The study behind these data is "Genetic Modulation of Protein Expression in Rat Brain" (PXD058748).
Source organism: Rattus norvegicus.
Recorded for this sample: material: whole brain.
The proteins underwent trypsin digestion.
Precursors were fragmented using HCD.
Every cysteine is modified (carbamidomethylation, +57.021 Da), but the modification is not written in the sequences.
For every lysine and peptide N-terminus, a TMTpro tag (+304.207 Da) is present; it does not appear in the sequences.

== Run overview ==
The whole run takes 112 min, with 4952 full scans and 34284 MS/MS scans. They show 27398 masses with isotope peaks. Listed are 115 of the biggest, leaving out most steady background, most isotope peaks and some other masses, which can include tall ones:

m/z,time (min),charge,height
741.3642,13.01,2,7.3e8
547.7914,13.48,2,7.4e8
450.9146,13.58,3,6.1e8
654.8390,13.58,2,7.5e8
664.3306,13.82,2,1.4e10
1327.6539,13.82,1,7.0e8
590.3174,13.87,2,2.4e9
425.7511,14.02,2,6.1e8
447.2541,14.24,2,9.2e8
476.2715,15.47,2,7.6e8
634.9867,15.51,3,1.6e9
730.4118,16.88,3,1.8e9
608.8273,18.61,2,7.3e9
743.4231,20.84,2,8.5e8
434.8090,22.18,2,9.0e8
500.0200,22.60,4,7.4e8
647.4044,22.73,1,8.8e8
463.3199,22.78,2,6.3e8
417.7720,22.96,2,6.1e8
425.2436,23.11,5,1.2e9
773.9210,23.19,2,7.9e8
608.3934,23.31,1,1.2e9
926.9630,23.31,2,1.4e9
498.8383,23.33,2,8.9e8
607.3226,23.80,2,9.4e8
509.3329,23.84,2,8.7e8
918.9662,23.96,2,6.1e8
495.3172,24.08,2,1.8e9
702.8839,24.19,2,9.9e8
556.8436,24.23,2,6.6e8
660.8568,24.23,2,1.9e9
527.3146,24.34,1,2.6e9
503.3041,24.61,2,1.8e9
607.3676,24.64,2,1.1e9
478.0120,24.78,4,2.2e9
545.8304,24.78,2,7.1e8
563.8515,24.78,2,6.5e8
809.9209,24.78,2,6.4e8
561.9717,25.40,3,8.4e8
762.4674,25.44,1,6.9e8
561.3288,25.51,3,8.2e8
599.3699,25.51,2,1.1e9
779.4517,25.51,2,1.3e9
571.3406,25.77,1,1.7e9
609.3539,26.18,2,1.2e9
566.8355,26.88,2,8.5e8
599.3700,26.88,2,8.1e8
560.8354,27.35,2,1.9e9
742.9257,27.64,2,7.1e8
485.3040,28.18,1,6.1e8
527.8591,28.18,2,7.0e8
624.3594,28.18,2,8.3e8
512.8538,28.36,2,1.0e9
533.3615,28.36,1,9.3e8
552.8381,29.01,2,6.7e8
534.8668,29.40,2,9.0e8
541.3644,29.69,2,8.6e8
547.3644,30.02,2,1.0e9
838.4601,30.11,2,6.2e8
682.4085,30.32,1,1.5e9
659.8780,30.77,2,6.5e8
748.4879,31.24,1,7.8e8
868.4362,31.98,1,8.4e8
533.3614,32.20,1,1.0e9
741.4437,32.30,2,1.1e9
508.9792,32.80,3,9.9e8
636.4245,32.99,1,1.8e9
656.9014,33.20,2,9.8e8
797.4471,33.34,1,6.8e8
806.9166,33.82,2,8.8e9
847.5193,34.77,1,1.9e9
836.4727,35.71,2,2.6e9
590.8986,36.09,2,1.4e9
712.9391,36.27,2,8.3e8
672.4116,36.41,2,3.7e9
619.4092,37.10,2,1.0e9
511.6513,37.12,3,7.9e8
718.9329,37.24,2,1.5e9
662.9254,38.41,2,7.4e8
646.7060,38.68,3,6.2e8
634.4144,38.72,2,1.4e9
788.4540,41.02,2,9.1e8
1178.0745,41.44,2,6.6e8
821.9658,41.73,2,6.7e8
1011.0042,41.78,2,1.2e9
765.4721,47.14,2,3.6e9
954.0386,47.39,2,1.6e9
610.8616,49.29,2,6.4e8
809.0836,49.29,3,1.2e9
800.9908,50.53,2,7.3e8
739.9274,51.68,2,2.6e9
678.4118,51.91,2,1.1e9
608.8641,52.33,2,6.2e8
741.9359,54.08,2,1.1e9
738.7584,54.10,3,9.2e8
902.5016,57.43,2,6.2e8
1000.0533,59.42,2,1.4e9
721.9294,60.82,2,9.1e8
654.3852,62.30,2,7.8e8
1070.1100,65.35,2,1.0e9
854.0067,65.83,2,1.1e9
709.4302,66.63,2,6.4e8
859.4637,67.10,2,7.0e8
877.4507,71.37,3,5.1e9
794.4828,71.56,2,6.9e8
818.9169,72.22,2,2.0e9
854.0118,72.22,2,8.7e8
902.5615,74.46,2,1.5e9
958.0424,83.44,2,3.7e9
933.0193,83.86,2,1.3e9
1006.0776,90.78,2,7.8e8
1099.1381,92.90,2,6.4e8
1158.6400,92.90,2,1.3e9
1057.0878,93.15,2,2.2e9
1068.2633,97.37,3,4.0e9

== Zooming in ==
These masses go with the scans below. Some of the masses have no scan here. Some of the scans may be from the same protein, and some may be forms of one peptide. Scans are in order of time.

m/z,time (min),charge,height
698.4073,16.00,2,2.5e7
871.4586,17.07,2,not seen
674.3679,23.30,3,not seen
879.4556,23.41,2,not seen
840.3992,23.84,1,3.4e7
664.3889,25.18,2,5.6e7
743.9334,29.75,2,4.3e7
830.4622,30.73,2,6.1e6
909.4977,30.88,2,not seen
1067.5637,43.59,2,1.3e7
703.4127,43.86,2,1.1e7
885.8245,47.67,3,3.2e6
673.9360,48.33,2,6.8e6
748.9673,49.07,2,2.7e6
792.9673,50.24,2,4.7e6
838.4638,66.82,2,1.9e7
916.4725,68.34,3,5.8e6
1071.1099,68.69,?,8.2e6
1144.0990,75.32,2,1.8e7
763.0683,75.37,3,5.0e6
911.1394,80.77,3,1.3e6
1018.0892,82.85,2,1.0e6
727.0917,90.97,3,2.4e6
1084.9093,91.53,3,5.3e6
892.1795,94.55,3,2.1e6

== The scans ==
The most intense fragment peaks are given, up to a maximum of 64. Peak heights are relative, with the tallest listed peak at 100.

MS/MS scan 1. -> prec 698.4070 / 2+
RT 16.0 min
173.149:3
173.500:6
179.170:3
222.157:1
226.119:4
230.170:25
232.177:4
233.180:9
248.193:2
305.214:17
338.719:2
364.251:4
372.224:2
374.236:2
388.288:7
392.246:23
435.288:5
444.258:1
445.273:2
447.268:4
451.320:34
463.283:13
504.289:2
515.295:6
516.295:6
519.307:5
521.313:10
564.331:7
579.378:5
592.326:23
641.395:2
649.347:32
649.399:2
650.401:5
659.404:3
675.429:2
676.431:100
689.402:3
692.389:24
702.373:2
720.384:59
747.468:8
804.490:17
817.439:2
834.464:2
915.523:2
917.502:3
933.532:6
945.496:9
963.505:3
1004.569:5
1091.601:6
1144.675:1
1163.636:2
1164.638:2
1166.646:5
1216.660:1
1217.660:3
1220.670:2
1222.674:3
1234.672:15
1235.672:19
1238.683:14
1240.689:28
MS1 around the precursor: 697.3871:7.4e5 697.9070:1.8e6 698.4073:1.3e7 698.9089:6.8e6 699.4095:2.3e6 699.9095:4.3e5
Call: SAEGAPQK [very strong, 99%]
From: Phosphatidylinositol 5-phosphate 4-kinase type-2 gamma (Pip4k2c, A6HQT5)
Fragment annotation:
y3 676.431
b5 720.384
y1 451.320
b4 649.347
a5 692.389
b1 392.246
b3 592.326
intact tag 305.214
y5 804.490
b2 463.283
b7 945.496
y4 747.468
a3 564.331
y6 933.532
y2 579.378
y7 1004.569
a2 435.288
internal PQ 226.119
a1 364.251
p-H2O^2+ 689.402
a7 917.502
y3-NH3 659.404
b2-H2O 445.273
b6 817.439
y6-H2O 915.523
b5-H2O 702.373
y4^2+ 374.236

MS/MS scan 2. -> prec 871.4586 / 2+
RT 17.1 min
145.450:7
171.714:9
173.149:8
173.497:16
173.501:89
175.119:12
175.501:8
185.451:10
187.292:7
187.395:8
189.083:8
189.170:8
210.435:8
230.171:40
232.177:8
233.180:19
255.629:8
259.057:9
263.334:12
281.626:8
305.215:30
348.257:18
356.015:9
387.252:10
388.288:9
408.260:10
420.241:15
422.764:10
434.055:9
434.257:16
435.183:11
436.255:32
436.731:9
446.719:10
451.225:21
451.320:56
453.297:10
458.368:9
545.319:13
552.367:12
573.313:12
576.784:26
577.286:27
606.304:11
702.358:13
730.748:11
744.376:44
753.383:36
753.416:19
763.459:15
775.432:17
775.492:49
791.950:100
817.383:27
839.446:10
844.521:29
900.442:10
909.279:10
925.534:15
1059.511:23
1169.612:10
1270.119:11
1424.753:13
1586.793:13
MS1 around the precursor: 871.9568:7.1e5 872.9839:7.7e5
Call: MHEDIEMTK [very strong, 99%]
From: Excitatory amino acid transporter 2 (Slc1a2, P31596)
Fragment annotation:
y1 451.320
b1 436.255
intact tag 305.215
b4 817.383
b6 1059.511
y5 925.534
a2 545.319
b3 702.358
b2 573.313
y2 552.367
y7 1169.612
a1 408.260

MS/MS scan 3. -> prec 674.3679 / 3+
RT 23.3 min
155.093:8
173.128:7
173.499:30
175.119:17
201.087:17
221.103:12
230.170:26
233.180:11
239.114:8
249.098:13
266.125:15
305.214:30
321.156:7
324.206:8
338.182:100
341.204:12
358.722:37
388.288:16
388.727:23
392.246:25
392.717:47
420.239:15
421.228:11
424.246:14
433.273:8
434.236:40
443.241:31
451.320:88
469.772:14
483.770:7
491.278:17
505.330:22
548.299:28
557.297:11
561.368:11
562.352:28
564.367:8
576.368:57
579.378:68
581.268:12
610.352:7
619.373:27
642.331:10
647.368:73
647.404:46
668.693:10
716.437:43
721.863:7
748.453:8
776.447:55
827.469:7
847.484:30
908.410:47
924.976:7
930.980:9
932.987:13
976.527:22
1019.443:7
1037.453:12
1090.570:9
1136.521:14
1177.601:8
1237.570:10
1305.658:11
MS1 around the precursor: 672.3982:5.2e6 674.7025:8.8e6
Call: SLAAEAENSQHQK [very strong, 99%]
From: Protein 4.1 (Epb41, A6ISR5)
Fragment annotation:
y1 451.320
y2 579.378
b3 576.368
b5 776.447
b4 647.404
y3 716.437
y3^2+ 358.722
intact tag 305.214
b6 847.484
y2-NH3 562.352
b1 392.246
b2 505.330
b7 976.527
b10 1305.658
y2-H2O 561.368
p-NH3^3+ 668.693
b8 1090.570
a5 748.453
b9 1177.601
y4-NH3 827.469
b11^2+ 721.863

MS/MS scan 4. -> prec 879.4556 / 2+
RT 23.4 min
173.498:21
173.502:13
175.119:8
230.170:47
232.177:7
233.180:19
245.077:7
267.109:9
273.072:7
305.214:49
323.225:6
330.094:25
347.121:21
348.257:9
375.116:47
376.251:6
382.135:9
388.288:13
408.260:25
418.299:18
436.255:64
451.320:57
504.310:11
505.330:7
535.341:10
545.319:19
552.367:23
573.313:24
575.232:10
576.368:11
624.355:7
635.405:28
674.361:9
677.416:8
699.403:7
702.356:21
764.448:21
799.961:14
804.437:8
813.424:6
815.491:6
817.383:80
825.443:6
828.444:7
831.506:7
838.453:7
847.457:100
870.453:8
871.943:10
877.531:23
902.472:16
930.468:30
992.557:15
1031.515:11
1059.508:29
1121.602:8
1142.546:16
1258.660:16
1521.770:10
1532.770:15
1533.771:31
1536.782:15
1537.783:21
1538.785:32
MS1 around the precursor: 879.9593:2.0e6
Compared with scan 2, the neutral mass is about 15.99 Da heavier. Shared peaks include scan 2's b1, b2, b3, b4, b6, y1 and y2.
Call: MHEDIEM[+15.9949]TK [very strong, 99%]
From: Excitatory amino acid transporter 2 (Slc1a2, P31596)
Fragment annotation:
p-CH4SO^2+ 847.457
b4 817.383
b1 436.255
y1 451.320
intact tag 305.214
b5 930.468
b6 1059.508
y3-CH4SO 635.405
a1 408.260
b2 573.313
y2 552.367
y5-CH4SO 877.531
b3 702.356
y4-CH4SO 764.448
a2 545.319
b7-CH4SO 1142.546
y8-CH4SO 1258.660
a5 902.472
y6-CH4SO 992.557
a6 1031.515
y2-NH3 535.341
a3 674.361
internal HED 382.135
p-H2O^2+ 870.453
y7-CH4SO 1121.602
y4 828.444
y3 699.403

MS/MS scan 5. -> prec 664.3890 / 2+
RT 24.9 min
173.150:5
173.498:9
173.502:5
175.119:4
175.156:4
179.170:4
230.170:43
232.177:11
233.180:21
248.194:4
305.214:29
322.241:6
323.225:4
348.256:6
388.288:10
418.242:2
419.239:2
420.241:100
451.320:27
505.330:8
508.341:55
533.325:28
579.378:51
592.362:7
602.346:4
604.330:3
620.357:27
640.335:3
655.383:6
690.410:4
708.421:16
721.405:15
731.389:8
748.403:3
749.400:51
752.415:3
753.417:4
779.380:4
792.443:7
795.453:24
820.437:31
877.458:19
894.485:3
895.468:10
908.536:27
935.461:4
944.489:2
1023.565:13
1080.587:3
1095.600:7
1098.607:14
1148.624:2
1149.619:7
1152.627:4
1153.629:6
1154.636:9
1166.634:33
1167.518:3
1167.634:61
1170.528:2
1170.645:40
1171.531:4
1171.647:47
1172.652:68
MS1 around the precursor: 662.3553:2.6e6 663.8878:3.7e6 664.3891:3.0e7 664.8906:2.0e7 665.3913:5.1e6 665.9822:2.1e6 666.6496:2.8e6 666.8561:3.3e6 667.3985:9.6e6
Call: DLSEAGK [very strong, 99%]
From: IQ motif and SEC7 domain-containing protein 1 (Iqsec1, A0A0G2JUG7)
Fragment annotation:
b1 420.241
y2 508.341
y3 579.378
b4 749.400
b5 820.437
intact tag 305.214
b2 533.325
y6 908.536
b3 620.357
y1 451.320
y5 795.453
b6 877.458
y4 708.421
a4 721.405
b4-H2O 731.389
a2 505.330
a5 792.443
a3 592.362
p-H2O^2+ 655.383
y4-H2O 690.410
b3-H2O 602.346

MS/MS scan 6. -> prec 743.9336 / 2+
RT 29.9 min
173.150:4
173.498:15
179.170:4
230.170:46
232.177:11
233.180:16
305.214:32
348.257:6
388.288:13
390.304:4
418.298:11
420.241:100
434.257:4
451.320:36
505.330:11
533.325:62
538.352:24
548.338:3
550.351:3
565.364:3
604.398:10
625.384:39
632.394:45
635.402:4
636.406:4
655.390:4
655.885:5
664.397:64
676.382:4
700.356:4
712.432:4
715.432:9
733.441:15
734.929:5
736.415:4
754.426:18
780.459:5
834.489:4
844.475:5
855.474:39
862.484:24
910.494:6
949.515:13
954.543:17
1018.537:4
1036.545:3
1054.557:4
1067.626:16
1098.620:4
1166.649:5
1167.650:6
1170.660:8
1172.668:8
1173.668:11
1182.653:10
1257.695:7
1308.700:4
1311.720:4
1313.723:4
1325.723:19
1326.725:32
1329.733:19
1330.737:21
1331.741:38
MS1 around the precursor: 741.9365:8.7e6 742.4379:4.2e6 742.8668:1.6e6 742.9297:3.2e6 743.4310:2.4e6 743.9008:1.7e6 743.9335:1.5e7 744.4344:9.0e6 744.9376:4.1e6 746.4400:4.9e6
Call: DIVTESSK [very strong, 99%]
From: Protein VAC14 homolog (Vac14, Q80W92)
Fragment annotation:
b1 420.241
b2 533.325
b3 632.394
y5 855.474
y3 625.384
y1 451.320
intact tag 305.214
b5 862.484
y2 538.352
y4 754.426
y6 954.543
y7 1067.626
b4 733.441
b6 949.515
a2 505.330
a3 604.398
b4-H2O 715.432
p-H2O^2+ 734.929
b5-H2O 844.475
a5 834.489
b7-H2O 1018.537
y4-H2O 736.415
b7 1036.545

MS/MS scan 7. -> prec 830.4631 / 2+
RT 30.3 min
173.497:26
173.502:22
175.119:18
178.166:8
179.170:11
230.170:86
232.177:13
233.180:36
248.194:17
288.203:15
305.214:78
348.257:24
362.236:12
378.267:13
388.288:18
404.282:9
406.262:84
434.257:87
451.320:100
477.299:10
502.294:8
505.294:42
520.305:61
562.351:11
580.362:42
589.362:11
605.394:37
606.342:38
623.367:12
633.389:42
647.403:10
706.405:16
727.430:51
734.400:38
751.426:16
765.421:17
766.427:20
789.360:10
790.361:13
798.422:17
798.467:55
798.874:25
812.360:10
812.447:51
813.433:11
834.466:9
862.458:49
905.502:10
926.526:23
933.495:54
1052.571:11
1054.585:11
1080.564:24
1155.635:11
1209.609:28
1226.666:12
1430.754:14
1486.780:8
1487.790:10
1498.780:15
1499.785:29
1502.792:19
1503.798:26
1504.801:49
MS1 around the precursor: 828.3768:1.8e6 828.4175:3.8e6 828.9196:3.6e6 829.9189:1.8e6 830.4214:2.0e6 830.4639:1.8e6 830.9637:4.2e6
Call: EATQQAFEK [very strong, 99%]
From: E3 ubiquitin-protein ligase listerin (Ltn1, F1M9Q3)
Fragment annotation:
y1 451.320
b1 434.257
a1 406.262
intact tag 305.214
y4 798.467
b6 933.495
y3 727.430
b5 862.458
y2 580.362
b2 505.294
b3 606.342
b4 734.400
b8 1209.609
b7 1080.564
y5 926.526
a4 706.405
y8 1226.666
y2-H2O 562.351
y7 1155.635
y6 1054.585
a7 1052.571
a6 905.502
a2 477.299
a5 834.466

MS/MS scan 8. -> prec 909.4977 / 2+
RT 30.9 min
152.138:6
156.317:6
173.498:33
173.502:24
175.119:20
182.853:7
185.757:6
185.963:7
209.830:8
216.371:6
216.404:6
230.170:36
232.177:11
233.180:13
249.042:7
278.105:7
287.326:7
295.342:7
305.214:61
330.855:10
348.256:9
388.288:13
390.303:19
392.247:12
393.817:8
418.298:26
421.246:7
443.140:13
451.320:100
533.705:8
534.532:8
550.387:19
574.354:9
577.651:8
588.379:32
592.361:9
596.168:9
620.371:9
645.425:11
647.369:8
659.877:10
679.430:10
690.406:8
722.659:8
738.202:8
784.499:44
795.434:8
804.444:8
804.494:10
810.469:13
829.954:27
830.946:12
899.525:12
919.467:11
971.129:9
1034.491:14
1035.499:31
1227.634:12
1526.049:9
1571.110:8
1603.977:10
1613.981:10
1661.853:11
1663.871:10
Call: LSSPDDDPVHK [very strong, 99%]
From: dipeptidyl-peptidase IV (Dpp8, A6J5D8)
Fragment annotation:
y1 451.320
intact tag 305.214
y4 784.499
y2 588.379
b1 418.298
a1 390.303
b7 1034.491
internal PDDD 443.140
y5 899.525
b6 919.467
b3-H2O 574.354
b3 592.361
b5 804.444

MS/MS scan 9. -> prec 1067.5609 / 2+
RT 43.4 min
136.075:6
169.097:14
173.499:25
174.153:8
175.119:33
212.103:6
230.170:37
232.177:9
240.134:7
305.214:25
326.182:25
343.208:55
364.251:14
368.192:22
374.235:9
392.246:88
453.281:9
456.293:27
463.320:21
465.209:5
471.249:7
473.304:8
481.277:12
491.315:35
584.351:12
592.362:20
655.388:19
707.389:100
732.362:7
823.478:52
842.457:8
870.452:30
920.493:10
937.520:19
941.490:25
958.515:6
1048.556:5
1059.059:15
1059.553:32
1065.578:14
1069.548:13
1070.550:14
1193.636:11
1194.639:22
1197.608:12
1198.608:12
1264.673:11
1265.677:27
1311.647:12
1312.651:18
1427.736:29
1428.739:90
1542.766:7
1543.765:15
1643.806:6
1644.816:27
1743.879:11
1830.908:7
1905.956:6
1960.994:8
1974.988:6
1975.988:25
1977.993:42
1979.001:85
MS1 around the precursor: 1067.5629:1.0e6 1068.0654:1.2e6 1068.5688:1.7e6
Call: SVTDYAQQNPAAQLPAR [very strong, 99%]
From: Unconventional myosin-VI (Myo6, D4A5I9)
Fragment annotation:
b4 707.389
b1 392.246
y3 343.208
y8 823.478
b2 491.315
y1 175.119
p-NH3^2+ M+1 1059.553
b5 870.452
y13 1427.736
y4 456.293
intact tag 305.214
b6 941.490
y3-NH3 326.182
internal PAAQ 368.192
a2 463.320
b3 592.362
y9 937.520
y6 655.388
b9 M+1 1312.651
p-NH3^2+ 1059.059
a1 364.251
b7 M+1 1070.550
y10 1065.578
internal PA 169.097
b7 1069.548
b8 M+1 1198.608
internal PAAQL 481.277
b9 1311.647
y5 584.351
b8 1197.608
y11 1193.636
y12 1264.673
y9-NH3 920.493
b2-H2O 473.304
a5 842.457
y14 1542.766
internal PAA 240.134
internal NP 212.103
y15 1643.806
imm Y 136.075
y10-NH3 1048.556

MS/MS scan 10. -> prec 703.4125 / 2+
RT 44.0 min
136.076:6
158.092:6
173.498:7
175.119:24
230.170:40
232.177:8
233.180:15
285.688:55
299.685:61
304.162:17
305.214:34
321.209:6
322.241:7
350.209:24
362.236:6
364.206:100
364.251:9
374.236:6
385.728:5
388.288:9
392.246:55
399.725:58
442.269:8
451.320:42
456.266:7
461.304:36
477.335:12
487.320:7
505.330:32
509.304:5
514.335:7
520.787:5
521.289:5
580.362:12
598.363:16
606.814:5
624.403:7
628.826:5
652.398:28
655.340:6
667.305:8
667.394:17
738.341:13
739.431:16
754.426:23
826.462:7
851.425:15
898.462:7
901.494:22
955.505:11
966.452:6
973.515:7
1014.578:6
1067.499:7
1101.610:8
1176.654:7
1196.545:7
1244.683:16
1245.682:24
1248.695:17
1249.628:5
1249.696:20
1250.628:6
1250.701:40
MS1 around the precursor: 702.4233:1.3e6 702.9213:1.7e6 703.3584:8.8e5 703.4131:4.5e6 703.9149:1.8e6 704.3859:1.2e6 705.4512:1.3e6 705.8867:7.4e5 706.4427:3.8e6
Call: SIFSSEK [very strong, 99%]
From: E3 SUMO-protein ligase RanBP2 (Ranbp2, A0A8I5YC36)
Fragment annotation:
b1 392.246
y1 451.320
intact tag 305.214
b2 505.330
b3 652.398
y4 754.426
y5 901.494
y3 667.394
b4 739.431
a2 477.335
y2 580.362
b6 955.505
a1 364.251
a3 624.403
b5 826.462
b2-H2O 487.320
y6 1014.578

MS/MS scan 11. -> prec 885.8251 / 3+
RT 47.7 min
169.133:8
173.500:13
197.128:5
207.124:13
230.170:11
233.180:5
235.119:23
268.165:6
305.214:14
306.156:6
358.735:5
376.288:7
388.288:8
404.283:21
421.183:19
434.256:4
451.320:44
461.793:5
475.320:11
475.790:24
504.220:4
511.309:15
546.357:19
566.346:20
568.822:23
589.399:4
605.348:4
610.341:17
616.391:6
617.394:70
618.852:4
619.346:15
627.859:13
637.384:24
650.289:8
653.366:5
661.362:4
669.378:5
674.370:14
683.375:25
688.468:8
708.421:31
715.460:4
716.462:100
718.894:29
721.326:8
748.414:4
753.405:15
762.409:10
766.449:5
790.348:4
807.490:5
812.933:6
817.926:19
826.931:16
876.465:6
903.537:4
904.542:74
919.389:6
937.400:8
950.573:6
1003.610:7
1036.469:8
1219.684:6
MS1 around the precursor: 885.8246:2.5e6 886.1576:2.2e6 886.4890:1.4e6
Call: VAAAVPHADTQASEVPVAADK [very strong, 99%]
From: Spen family transcriptional repressor (Spen, F1M816)
Fragment annotation:
b5 716.462
y6 904.542
b4 617.394
y1 451.320
y4 708.421
b12^2+ 718.894
b11^2+ 683.375
b7^2+ 475.790
y3 637.384
internal PH 235.119
b9^2+ 568.822
b1 404.283
y2 566.346
b3 546.357
internal PHAD 421.183
y13^2+ 817.926
y9^2+ 610.341
b14^2+ 826.931
b13-H2O^2+ 753.405
b8^2+ 511.309
b10^2+ 619.346
b11-H2O^2+ 674.370
intact tag 305.214
internal PH-CO 207.124
b2 475.320
b13^2+ 762.409
internal PHADTQ 650.289
a5 688.468
internal VP-CO 169.133
y7 1003.610
a1 376.288
internal PHA 306.156
y9 1219.684
b15^2+ 876.465
b7 950.573
internal AVP 268.165
internal VP 197.128
y5 807.490
a4 589.399

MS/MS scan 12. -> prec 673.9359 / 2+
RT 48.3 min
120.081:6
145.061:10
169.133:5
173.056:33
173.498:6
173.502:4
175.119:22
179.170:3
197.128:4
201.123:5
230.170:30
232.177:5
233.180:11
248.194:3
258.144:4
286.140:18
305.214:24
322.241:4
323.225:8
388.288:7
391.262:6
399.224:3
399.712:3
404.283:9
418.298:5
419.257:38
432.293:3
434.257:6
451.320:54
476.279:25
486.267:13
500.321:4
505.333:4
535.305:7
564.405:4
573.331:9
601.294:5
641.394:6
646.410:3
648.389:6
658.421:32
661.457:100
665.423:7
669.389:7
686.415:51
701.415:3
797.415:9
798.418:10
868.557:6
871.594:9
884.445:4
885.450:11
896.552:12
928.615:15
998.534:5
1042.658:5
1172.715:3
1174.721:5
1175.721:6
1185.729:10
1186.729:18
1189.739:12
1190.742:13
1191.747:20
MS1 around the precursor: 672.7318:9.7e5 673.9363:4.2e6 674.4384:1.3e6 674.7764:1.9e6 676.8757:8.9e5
Call: NGPLPLK [very strong, 99%]
From: Polycomb group RING finger protein 2 (Pcgf2, A6HIL7)
Fragment annotation:
y3 661.457
y1 451.320
b4 686.415
b1 419.257
a4 658.421
b2 476.279
intact tag 305.214
y6 928.615
b6 896.552
b3 573.331
y5 871.594
p-NH3^2+ 665.423
b4-NH3 669.389
a1 391.262
a6 868.557
y2 564.405

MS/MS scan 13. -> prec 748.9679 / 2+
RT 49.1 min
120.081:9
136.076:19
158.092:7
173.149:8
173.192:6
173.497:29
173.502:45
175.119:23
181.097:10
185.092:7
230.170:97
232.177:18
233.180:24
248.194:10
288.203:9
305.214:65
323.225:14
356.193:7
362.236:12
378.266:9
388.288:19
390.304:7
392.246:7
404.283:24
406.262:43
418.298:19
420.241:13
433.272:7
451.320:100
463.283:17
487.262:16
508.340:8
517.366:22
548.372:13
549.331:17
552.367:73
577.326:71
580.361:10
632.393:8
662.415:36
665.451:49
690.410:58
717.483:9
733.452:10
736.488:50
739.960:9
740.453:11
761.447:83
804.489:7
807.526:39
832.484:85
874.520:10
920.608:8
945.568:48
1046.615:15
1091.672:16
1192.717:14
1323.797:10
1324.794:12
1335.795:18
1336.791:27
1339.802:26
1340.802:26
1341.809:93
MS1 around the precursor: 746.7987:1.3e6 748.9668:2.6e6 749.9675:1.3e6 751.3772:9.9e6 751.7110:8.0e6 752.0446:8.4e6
Call: TGNLAALTK [very strong, 99%]
From: Dymeclin (Dym, B4F766)
Fragment annotation:
y1 451.320
b6 832.484
b5 761.447
y2 552.367
b3 577.326
intact tag 305.214
b4 690.410
y4 736.488
y3 665.451
b7 945.568
b1 406.262
y5 807.526
a4 662.415
b2 463.283
a3 549.331
y8 1091.672
b8 1046.615
p-NH3^2+ 740.453
a5 733.452
p-H2O^2+ 739.960
a1 378.266
y6 920.608
a6 804.489
internal GNLA 356.193

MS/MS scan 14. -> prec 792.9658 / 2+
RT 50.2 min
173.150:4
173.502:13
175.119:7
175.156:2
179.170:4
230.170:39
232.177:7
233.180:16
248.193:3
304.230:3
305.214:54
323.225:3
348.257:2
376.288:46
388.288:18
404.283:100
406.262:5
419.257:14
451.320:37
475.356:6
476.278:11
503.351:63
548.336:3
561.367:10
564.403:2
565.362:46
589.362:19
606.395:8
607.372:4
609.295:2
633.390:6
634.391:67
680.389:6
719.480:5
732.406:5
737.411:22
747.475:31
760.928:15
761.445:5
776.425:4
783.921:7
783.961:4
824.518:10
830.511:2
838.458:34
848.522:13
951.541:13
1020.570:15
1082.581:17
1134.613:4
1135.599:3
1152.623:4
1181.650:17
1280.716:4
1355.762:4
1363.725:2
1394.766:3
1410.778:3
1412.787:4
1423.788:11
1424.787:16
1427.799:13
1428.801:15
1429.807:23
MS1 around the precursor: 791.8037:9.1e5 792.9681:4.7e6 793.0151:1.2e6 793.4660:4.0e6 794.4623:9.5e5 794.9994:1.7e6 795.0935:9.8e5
Call: VVMITGDNK [very strong, 99%]
From: Sarcoplasmic/endoplasmic reticulum calcium ATPase 3 (Atp2a3, P18596)
Fragment annotation:
b1 404.283
b3 634.391
b2 503.351
intact tag 305.214
y2 565.362
a1 376.288
y1 451.320
y5 838.458
b4 747.475
y4 737.411
y8 1181.650
y7 1082.581
b7 1020.570
b5 848.522
y6 951.541
y6^2+ 476.278
a3 606.395
y3 680.389
a2 475.356
a4 719.480
b8 1134.613
p-H2O^2+ 783.961
y2-NH3 548.336
b5-H2O 830.511

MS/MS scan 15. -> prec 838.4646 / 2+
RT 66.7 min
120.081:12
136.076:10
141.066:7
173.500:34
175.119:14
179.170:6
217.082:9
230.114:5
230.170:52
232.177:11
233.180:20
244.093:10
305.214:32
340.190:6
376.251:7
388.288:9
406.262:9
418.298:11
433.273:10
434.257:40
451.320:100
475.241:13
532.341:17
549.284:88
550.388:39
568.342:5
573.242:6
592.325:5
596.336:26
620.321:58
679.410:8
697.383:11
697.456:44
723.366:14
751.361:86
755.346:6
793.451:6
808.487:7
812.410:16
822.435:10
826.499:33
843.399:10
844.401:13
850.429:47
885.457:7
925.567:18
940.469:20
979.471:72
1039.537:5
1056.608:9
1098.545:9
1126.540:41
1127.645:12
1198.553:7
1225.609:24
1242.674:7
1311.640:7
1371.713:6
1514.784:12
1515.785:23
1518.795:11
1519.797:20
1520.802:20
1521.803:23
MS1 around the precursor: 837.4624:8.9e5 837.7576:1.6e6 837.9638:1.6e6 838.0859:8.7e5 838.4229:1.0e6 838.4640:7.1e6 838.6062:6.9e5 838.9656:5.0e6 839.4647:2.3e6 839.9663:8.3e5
Call: EDAMVEFVK [very strong, 99%]
From: Golgi resident protein GCP60 (Acbd3, Q7TNY6)
Fragment annotation:
y1 451.320
b2 549.284
b4 751.361
b6 979.471
b3 620.321
b5 850.429
y3 697.456
b7 1126.540
b1 434.257
y2 550.388
y4 826.499
intact tag 305.214
b8 1225.609
y5 925.567
a4 723.366
imm F 120.081
y7 1127.645
a5 822.435
y6 1056.608
a7 1098.545
a1 406.262
y4-H2O 808.487
y8 1242.674
a3 592.325
Likely co-fragmented peptide: AGYTDQVVIGM[+15.9949]DVAASEFYR, 3+, precursor 838.09. Ions: y1 175.119, b2 433.273, b3 596.336, b4 697.383, b5 812.410, y7 843.399, b6 940.469, b7 1039.537

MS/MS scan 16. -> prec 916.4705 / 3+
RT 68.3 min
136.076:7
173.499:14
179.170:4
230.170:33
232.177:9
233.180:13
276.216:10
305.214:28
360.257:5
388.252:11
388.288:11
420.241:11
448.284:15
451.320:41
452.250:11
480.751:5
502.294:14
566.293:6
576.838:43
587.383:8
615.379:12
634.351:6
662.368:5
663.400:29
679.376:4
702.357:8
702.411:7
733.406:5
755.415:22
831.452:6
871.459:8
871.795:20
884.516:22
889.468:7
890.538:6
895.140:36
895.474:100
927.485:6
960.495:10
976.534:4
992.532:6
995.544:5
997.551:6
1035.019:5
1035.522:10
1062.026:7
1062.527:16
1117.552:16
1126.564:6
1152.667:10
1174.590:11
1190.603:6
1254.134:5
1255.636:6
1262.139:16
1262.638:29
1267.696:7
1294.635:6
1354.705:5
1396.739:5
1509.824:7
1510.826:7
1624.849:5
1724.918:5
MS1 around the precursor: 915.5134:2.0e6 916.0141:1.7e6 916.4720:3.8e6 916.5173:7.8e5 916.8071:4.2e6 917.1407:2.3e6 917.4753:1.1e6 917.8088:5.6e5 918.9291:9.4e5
Call: M[+15.9949]NLSEEVDLEDYVARPDK [very strong, 99%]
From: 26S proteasome regulatory subunit 6B (Psmc4, Q63570)
Fragment annotation:
p-CH4SO^3+ M+1 895.474
y7^2+ 576.838
y1 451.320
p-CH4SO^3+ 895.140
y3 663.400
intact tag 305.214
y10^2+ 755.415
b2-CH4SO 502.294
b3-CH4SO 615.379
b8-CH4SO 1174.590
b1 452.250
y7 1152.667
b6-CH4SO 960.495
y15^2+ M+1 1035.522
y10 M+1 1510.826
y8 1267.696
b4-CH4SO 702.411
y10 1509.824
imm Y 136.076
b2 566.293
y8^2+ 634.351
b5-CH4SO 831.452
y5 890.538
y15^2+ 1035.019
y11 1624.849
y9 1396.739
b3 679.376

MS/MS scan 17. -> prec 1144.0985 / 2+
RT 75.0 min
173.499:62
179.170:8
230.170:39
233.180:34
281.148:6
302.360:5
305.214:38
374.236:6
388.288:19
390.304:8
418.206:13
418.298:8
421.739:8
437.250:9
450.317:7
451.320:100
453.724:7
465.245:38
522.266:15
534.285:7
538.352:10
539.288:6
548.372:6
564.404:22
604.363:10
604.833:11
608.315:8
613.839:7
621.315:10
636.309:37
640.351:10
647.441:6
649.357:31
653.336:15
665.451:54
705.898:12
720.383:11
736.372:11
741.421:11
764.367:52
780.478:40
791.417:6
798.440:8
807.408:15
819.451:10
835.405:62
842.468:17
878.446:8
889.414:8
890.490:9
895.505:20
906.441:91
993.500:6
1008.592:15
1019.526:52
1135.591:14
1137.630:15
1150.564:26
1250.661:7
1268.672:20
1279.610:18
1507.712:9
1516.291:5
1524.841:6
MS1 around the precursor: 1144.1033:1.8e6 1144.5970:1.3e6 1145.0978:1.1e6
Call: CGNQAAIMELDDTLK [very strong, 99%]
From: Serine/threonine-protein phosphatase 2A catalytic subunit alpha isoform (Ppp2ca, P63331) (or a close relative)
Fragment annotation:
y1 451.320
b6 906.441
b5 835.405
y3 665.451
b7 1019.526
b4 764.367
y4 780.478
intact tag 305.214
b1 465.245
b3 636.309
b8 1150.564
y2 564.404
y5 895.505
y8 1268.672
b9 1279.610
y7 1137.630
y6 1008.592
a5 807.408
b2 522.266
p-NH3^2+ 1135.591
a4 736.372
a1 437.250
b11 1507.712
a3 608.315
a6 878.446
b6-NH3 889.414
y8-H2O 1250.661
y3-H2O 647.441

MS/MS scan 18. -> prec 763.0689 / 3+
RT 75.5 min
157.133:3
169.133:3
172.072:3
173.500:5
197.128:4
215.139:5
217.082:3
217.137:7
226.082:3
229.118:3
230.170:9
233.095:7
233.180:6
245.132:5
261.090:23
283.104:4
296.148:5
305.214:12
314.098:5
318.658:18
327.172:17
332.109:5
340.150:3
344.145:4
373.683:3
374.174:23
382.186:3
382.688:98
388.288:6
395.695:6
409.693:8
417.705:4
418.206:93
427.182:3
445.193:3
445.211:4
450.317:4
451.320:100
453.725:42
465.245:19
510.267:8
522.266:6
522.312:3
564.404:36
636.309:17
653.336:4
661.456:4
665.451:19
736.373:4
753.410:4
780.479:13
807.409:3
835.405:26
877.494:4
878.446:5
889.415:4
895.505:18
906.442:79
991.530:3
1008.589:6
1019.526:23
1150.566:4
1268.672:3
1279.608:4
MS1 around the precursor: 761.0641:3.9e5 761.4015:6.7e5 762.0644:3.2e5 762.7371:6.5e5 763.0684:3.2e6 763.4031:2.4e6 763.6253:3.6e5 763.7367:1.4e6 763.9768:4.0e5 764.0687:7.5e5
The same neutral mass as scan 17, at another charge and at about the same time. Recurring here: that scan's b9, y1, y2, y3, y4, y5, y6 and y8.
Call: CGNQAAIMELDDTLK [very strong, 99%]
From: Serine/threonine-protein phosphatase 2A catalytic subunit alpha isoform (Ppp2ca, P63331) (or a close relative)
Fragment annotation:
y1 451.320
b6 906.442
y2 564.404
b5 835.405
b7 1019.526
internal ME 261.090
internal IME 374.174
b1 465.245
y3 665.451
y5 895.505
b3 636.309
y4 780.479
intact tag 305.214
internal ME-CO 233.095
internal IM-CO 217.137
y6 1008.589
b2 522.266
internal DDT 332.109
internal IM 245.132
internal TL 215.139
a6 878.446
internal DDT-H2O 314.098
internal TL-H2O 197.128
b6-NH3 889.415
internal AIME 445.211
y5-H2O 877.494
b9 1279.608
b8 1150.566
y11-H2O^2+ 753.410
internal LDD 344.145
internal GN 172.072
a5 807.409
internal LDDT 445.193
y8 1268.672
internal LD 229.118
a7 991.530
internal DT 217.082

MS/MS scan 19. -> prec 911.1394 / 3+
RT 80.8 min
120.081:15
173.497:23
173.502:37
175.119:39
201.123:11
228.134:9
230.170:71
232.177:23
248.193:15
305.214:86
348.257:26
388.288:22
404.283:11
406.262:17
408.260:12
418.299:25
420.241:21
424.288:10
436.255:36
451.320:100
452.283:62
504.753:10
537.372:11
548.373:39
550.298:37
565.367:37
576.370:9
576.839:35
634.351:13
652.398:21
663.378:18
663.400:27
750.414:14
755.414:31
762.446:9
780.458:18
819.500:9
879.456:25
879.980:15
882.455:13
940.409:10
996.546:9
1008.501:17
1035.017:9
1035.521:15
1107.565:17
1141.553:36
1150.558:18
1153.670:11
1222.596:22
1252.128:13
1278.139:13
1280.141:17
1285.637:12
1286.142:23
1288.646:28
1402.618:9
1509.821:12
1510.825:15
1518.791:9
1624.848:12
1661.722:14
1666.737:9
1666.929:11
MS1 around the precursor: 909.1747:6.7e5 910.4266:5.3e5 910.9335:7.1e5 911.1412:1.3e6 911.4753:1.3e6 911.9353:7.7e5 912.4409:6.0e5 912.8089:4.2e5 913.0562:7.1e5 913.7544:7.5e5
Relative to scan 16, this peptide measures about 15.99 Da lighter. The peaks in common include that scan's y1, y3, y7^2+, y8^2+, y10, y10^2+ and y11. Shifted by that mass: scan 16's b1 to 436.255, b2 to 550.298, b3 to 663.378.
Call: MNLSEEVDLEDYVARPDK [very strong, 98%]
From: 26S proteasome regulatory subunit 6B (Psmc4, Q63570)
Fragment annotation:
y1 451.320
intact tag 305.214
b2 550.298
b1 436.255
y7^2+ 576.839
y10^2+ 755.414
y3 663.400
b5 879.456
b8 1222.596
b3 663.378
b6 1008.501
b7 1107.565
b15^2+ M+1 1035.521
y10 M+1 1510.825
b4 750.414
y8^2+ 634.351
a1 408.260
y10 1509.821
y11 1624.848
y4 819.500
b15^2+ 1035.017

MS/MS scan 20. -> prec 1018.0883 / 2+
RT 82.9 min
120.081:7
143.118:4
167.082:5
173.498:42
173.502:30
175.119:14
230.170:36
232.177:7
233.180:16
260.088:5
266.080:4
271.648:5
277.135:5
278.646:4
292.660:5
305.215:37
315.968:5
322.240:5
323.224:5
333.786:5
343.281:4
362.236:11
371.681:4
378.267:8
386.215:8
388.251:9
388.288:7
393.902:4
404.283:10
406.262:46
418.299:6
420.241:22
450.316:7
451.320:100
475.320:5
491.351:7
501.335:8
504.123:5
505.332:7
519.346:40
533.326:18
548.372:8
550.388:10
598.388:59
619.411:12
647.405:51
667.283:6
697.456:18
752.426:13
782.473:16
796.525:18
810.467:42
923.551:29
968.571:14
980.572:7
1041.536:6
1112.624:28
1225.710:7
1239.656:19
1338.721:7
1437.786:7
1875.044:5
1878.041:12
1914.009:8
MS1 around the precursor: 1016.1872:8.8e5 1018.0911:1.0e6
Call: TLQYLGSGDVVFK [very strong, 99%]
From: Small ribosomal subunit protein mS25 (Mrps25, Q4QR80)
Fragment annotation:
y1 451.320
y2 598.388
b3 647.405
b1 406.262
b4 810.467
b2 519.346
intact tag 305.215
b5 923.551
y8 1112.624
b9 1239.656
y4 796.525
y3 697.456
a4 782.473
y6 968.571
a3 619.411
a1 378.267
b2-H2O 501.335
a2 491.351
b10 1338.721
b6 980.572
imm F 120.081
b11 1437.786
y9 1225.710
internal SGD 260.088

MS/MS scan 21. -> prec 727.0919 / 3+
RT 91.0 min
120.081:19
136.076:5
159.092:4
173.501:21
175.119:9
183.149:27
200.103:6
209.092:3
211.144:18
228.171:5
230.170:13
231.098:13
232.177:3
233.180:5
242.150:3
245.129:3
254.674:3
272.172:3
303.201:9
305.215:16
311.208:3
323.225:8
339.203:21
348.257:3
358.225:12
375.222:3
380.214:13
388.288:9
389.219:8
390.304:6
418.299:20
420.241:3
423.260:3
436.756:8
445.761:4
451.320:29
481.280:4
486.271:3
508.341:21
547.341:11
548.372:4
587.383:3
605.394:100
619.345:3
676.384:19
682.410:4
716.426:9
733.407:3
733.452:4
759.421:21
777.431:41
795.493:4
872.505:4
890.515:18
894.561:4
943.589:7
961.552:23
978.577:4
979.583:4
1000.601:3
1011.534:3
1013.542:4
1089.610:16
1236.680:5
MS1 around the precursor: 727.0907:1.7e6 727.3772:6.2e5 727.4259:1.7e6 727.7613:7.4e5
Call: LEETLAQFPLQPGK [very strong, 99%]
From: Trafficking protein particle complex subunit 9 (Trappc9, E9PU02)
Fragment annotation:
y3 605.394
b4 777.431
y1 451.320
internal PL-CO 183.149
b6 961.552
b4-H2O 759.421
internal PLQ 339.203
y2 508.341
b1 418.299
b3 676.384
imm F 120.081
b5 890.515
internal PL 211.144
intact tag 305.215
b7 1089.610
internal ET 231.098
b2 547.341
y4-NH3 716.426
y3^2+ 303.201
y6 943.589
internal AQ 200.103
a1 390.304
b8 1236.680
b5-H2O 872.505
y4 733.452
internal QFPL 486.271
y2^2+ 254.674
internal FP 245.129
internal LQ 242.150
y3-H2O 587.383

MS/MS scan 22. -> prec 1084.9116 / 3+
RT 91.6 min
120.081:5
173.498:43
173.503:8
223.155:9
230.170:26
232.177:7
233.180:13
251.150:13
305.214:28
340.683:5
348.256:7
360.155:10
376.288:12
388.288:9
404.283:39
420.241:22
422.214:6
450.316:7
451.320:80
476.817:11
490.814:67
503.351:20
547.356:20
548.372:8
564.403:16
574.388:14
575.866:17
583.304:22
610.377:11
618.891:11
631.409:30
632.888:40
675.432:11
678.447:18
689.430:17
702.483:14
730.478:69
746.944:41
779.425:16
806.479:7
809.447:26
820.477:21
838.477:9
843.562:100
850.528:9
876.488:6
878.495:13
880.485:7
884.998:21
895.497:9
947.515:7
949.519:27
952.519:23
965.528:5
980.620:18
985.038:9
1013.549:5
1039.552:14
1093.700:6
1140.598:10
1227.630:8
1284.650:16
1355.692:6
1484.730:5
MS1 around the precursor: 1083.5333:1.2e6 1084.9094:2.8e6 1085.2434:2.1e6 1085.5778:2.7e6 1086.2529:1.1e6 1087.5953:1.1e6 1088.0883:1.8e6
Call: VVAGVLHLGNIDFEEAGSTSGGCNLK [very strong, 99%]
From: Unconventional myosin-VI (Myo6, D4A5I9)
Fragment annotation:
b6 843.562
y1 451.320
b5 730.478
b7^2+ 490.814
b12^2+ 746.944
b10^2+ 632.888
b1 404.283
b4 631.409
intact tag 305.214
b15^2+ 949.519
y6 952.519
b13^2+ 820.477
b14^2+ 884.998
b8^2+ 547.356
b2 503.351
y3 678.447
b7 980.620
b9^2+ 575.866
b11^2+ 689.430
y2 564.403
y10 1284.650
b3 574.388
y7 1039.552
a5 702.483
internal LH 251.150
a1 376.288
y8 1140.598
internal LH-CO 223.155
y5 895.497
y4 838.477
b16^2+ 985.038
y9 1227.630
b8 1093.700
y11 1355.692
b14-NH3^2+ 876.488
internal HLGN 422.214
imm F 120.081
y12 1484.730
b17^2+ 1013.549

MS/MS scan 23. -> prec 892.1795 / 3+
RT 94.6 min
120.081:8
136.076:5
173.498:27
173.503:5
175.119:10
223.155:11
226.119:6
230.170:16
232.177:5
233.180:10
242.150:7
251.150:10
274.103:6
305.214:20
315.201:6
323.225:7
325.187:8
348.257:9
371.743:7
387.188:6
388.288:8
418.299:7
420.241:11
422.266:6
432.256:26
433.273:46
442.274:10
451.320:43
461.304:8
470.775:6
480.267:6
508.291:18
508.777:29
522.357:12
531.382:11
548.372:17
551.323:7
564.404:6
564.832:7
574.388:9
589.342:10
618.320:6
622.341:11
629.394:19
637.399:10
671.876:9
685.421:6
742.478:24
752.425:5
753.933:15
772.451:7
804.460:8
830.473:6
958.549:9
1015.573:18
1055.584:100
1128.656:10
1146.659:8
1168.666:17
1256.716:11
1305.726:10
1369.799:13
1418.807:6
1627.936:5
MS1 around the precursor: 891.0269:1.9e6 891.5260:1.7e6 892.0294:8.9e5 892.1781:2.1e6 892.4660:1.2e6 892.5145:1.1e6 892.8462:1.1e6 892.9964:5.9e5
Call: QPVLSEGLQLHLPQVLADAVSR [very strong, 99%]
From: Double-stranded RNA-specific editase 1 (Adarb1, P51400)
Fragment annotation:
y10 1055.584
b1 433.273
y4 432.256
b4 742.478
intact tag 305.214
b3 629.394
b7 1015.573
y11 1168.666
b11^2+ 753.933
b10 1369.799
internal LH-CO 223.155
b9 1256.716
b8 1128.656
y12 1305.726
y1 175.119
internal LH 251.150
b6 958.549
internal PQV 325.187
internal LQ 242.150
internal LSEG 387.188
y8 830.473
y13 1418.807
y6 618.320
internal SEG 274.103
internal PQ 226.119

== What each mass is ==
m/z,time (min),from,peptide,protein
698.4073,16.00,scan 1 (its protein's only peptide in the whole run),SAEGAPQK,Pip4k2c (rests on one peptide)
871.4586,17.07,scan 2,MHEDIEMTK,Slc1a2
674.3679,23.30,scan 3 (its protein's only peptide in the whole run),SLAAEAENSQHQK,Epb41 (rests on one peptide)
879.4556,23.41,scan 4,MHEDIEM[+15.9949]TK,Slc1a2
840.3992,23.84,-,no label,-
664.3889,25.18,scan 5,DLSEAGK,Iqsec1
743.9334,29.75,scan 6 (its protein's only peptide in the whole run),DIVTESSK,Vac14 (rests on one peptide)
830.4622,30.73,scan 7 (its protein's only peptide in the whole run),EATQQAFEK,Ltn1 (rests on one peptide)
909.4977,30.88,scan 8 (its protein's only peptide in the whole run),LSSPDDDPVHK,Dpp8 (rests on one peptide)
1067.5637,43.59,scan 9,SVTDYAQQNPAAQLPAR,Myo6
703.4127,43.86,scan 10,SIFSSEK,Ranbp2
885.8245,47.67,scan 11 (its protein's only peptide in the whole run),VAAAVPHADTQASEVPVAADK,Spen (rests on one peptide)
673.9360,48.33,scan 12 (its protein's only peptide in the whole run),NGPLPLK,Pcgf2 (rests on one peptide)
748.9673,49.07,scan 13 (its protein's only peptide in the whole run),TGNLAALTK,Dym (rests on one peptide)
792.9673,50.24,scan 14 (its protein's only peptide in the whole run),VVMITGDNK,Atp2a3 (rests on one peptide)
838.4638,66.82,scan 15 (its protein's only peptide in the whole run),EDAMVEFVK,Acbd3 (rests on one peptide)
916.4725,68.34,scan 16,M[+15.9949]NLSEEVDLEDYVARPDK,Psmc4
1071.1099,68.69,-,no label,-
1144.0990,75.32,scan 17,CGNQAAIMELDDTLK,Ppp2ca (or a close relative)
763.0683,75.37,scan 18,CGNQAAIMELDDTLK,Ppp2ca (or a close relative)
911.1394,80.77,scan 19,MNLSEEVDLEDYVARPDK,Psmc4
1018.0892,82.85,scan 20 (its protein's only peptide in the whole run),TLQYLGSGDVVFK,Mrps25 (rests on one peptide)
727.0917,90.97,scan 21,LEETLAQFPLQPGK,Trappc9
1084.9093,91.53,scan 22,VVAGVLHLGNIDFEEAGSTSGGCNLK,Myo6
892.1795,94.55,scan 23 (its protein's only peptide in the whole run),QPVLSEGLQLHLPQVLADAVSR,Adarb1 (rests on one peptide)

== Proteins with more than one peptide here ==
- Scans 9 and 22: 2 peptides of Unconventional myosin-VI (Myo6, D4A5I9). These scans cover residues 340-365 and 1142-1158 of its 1285 residues.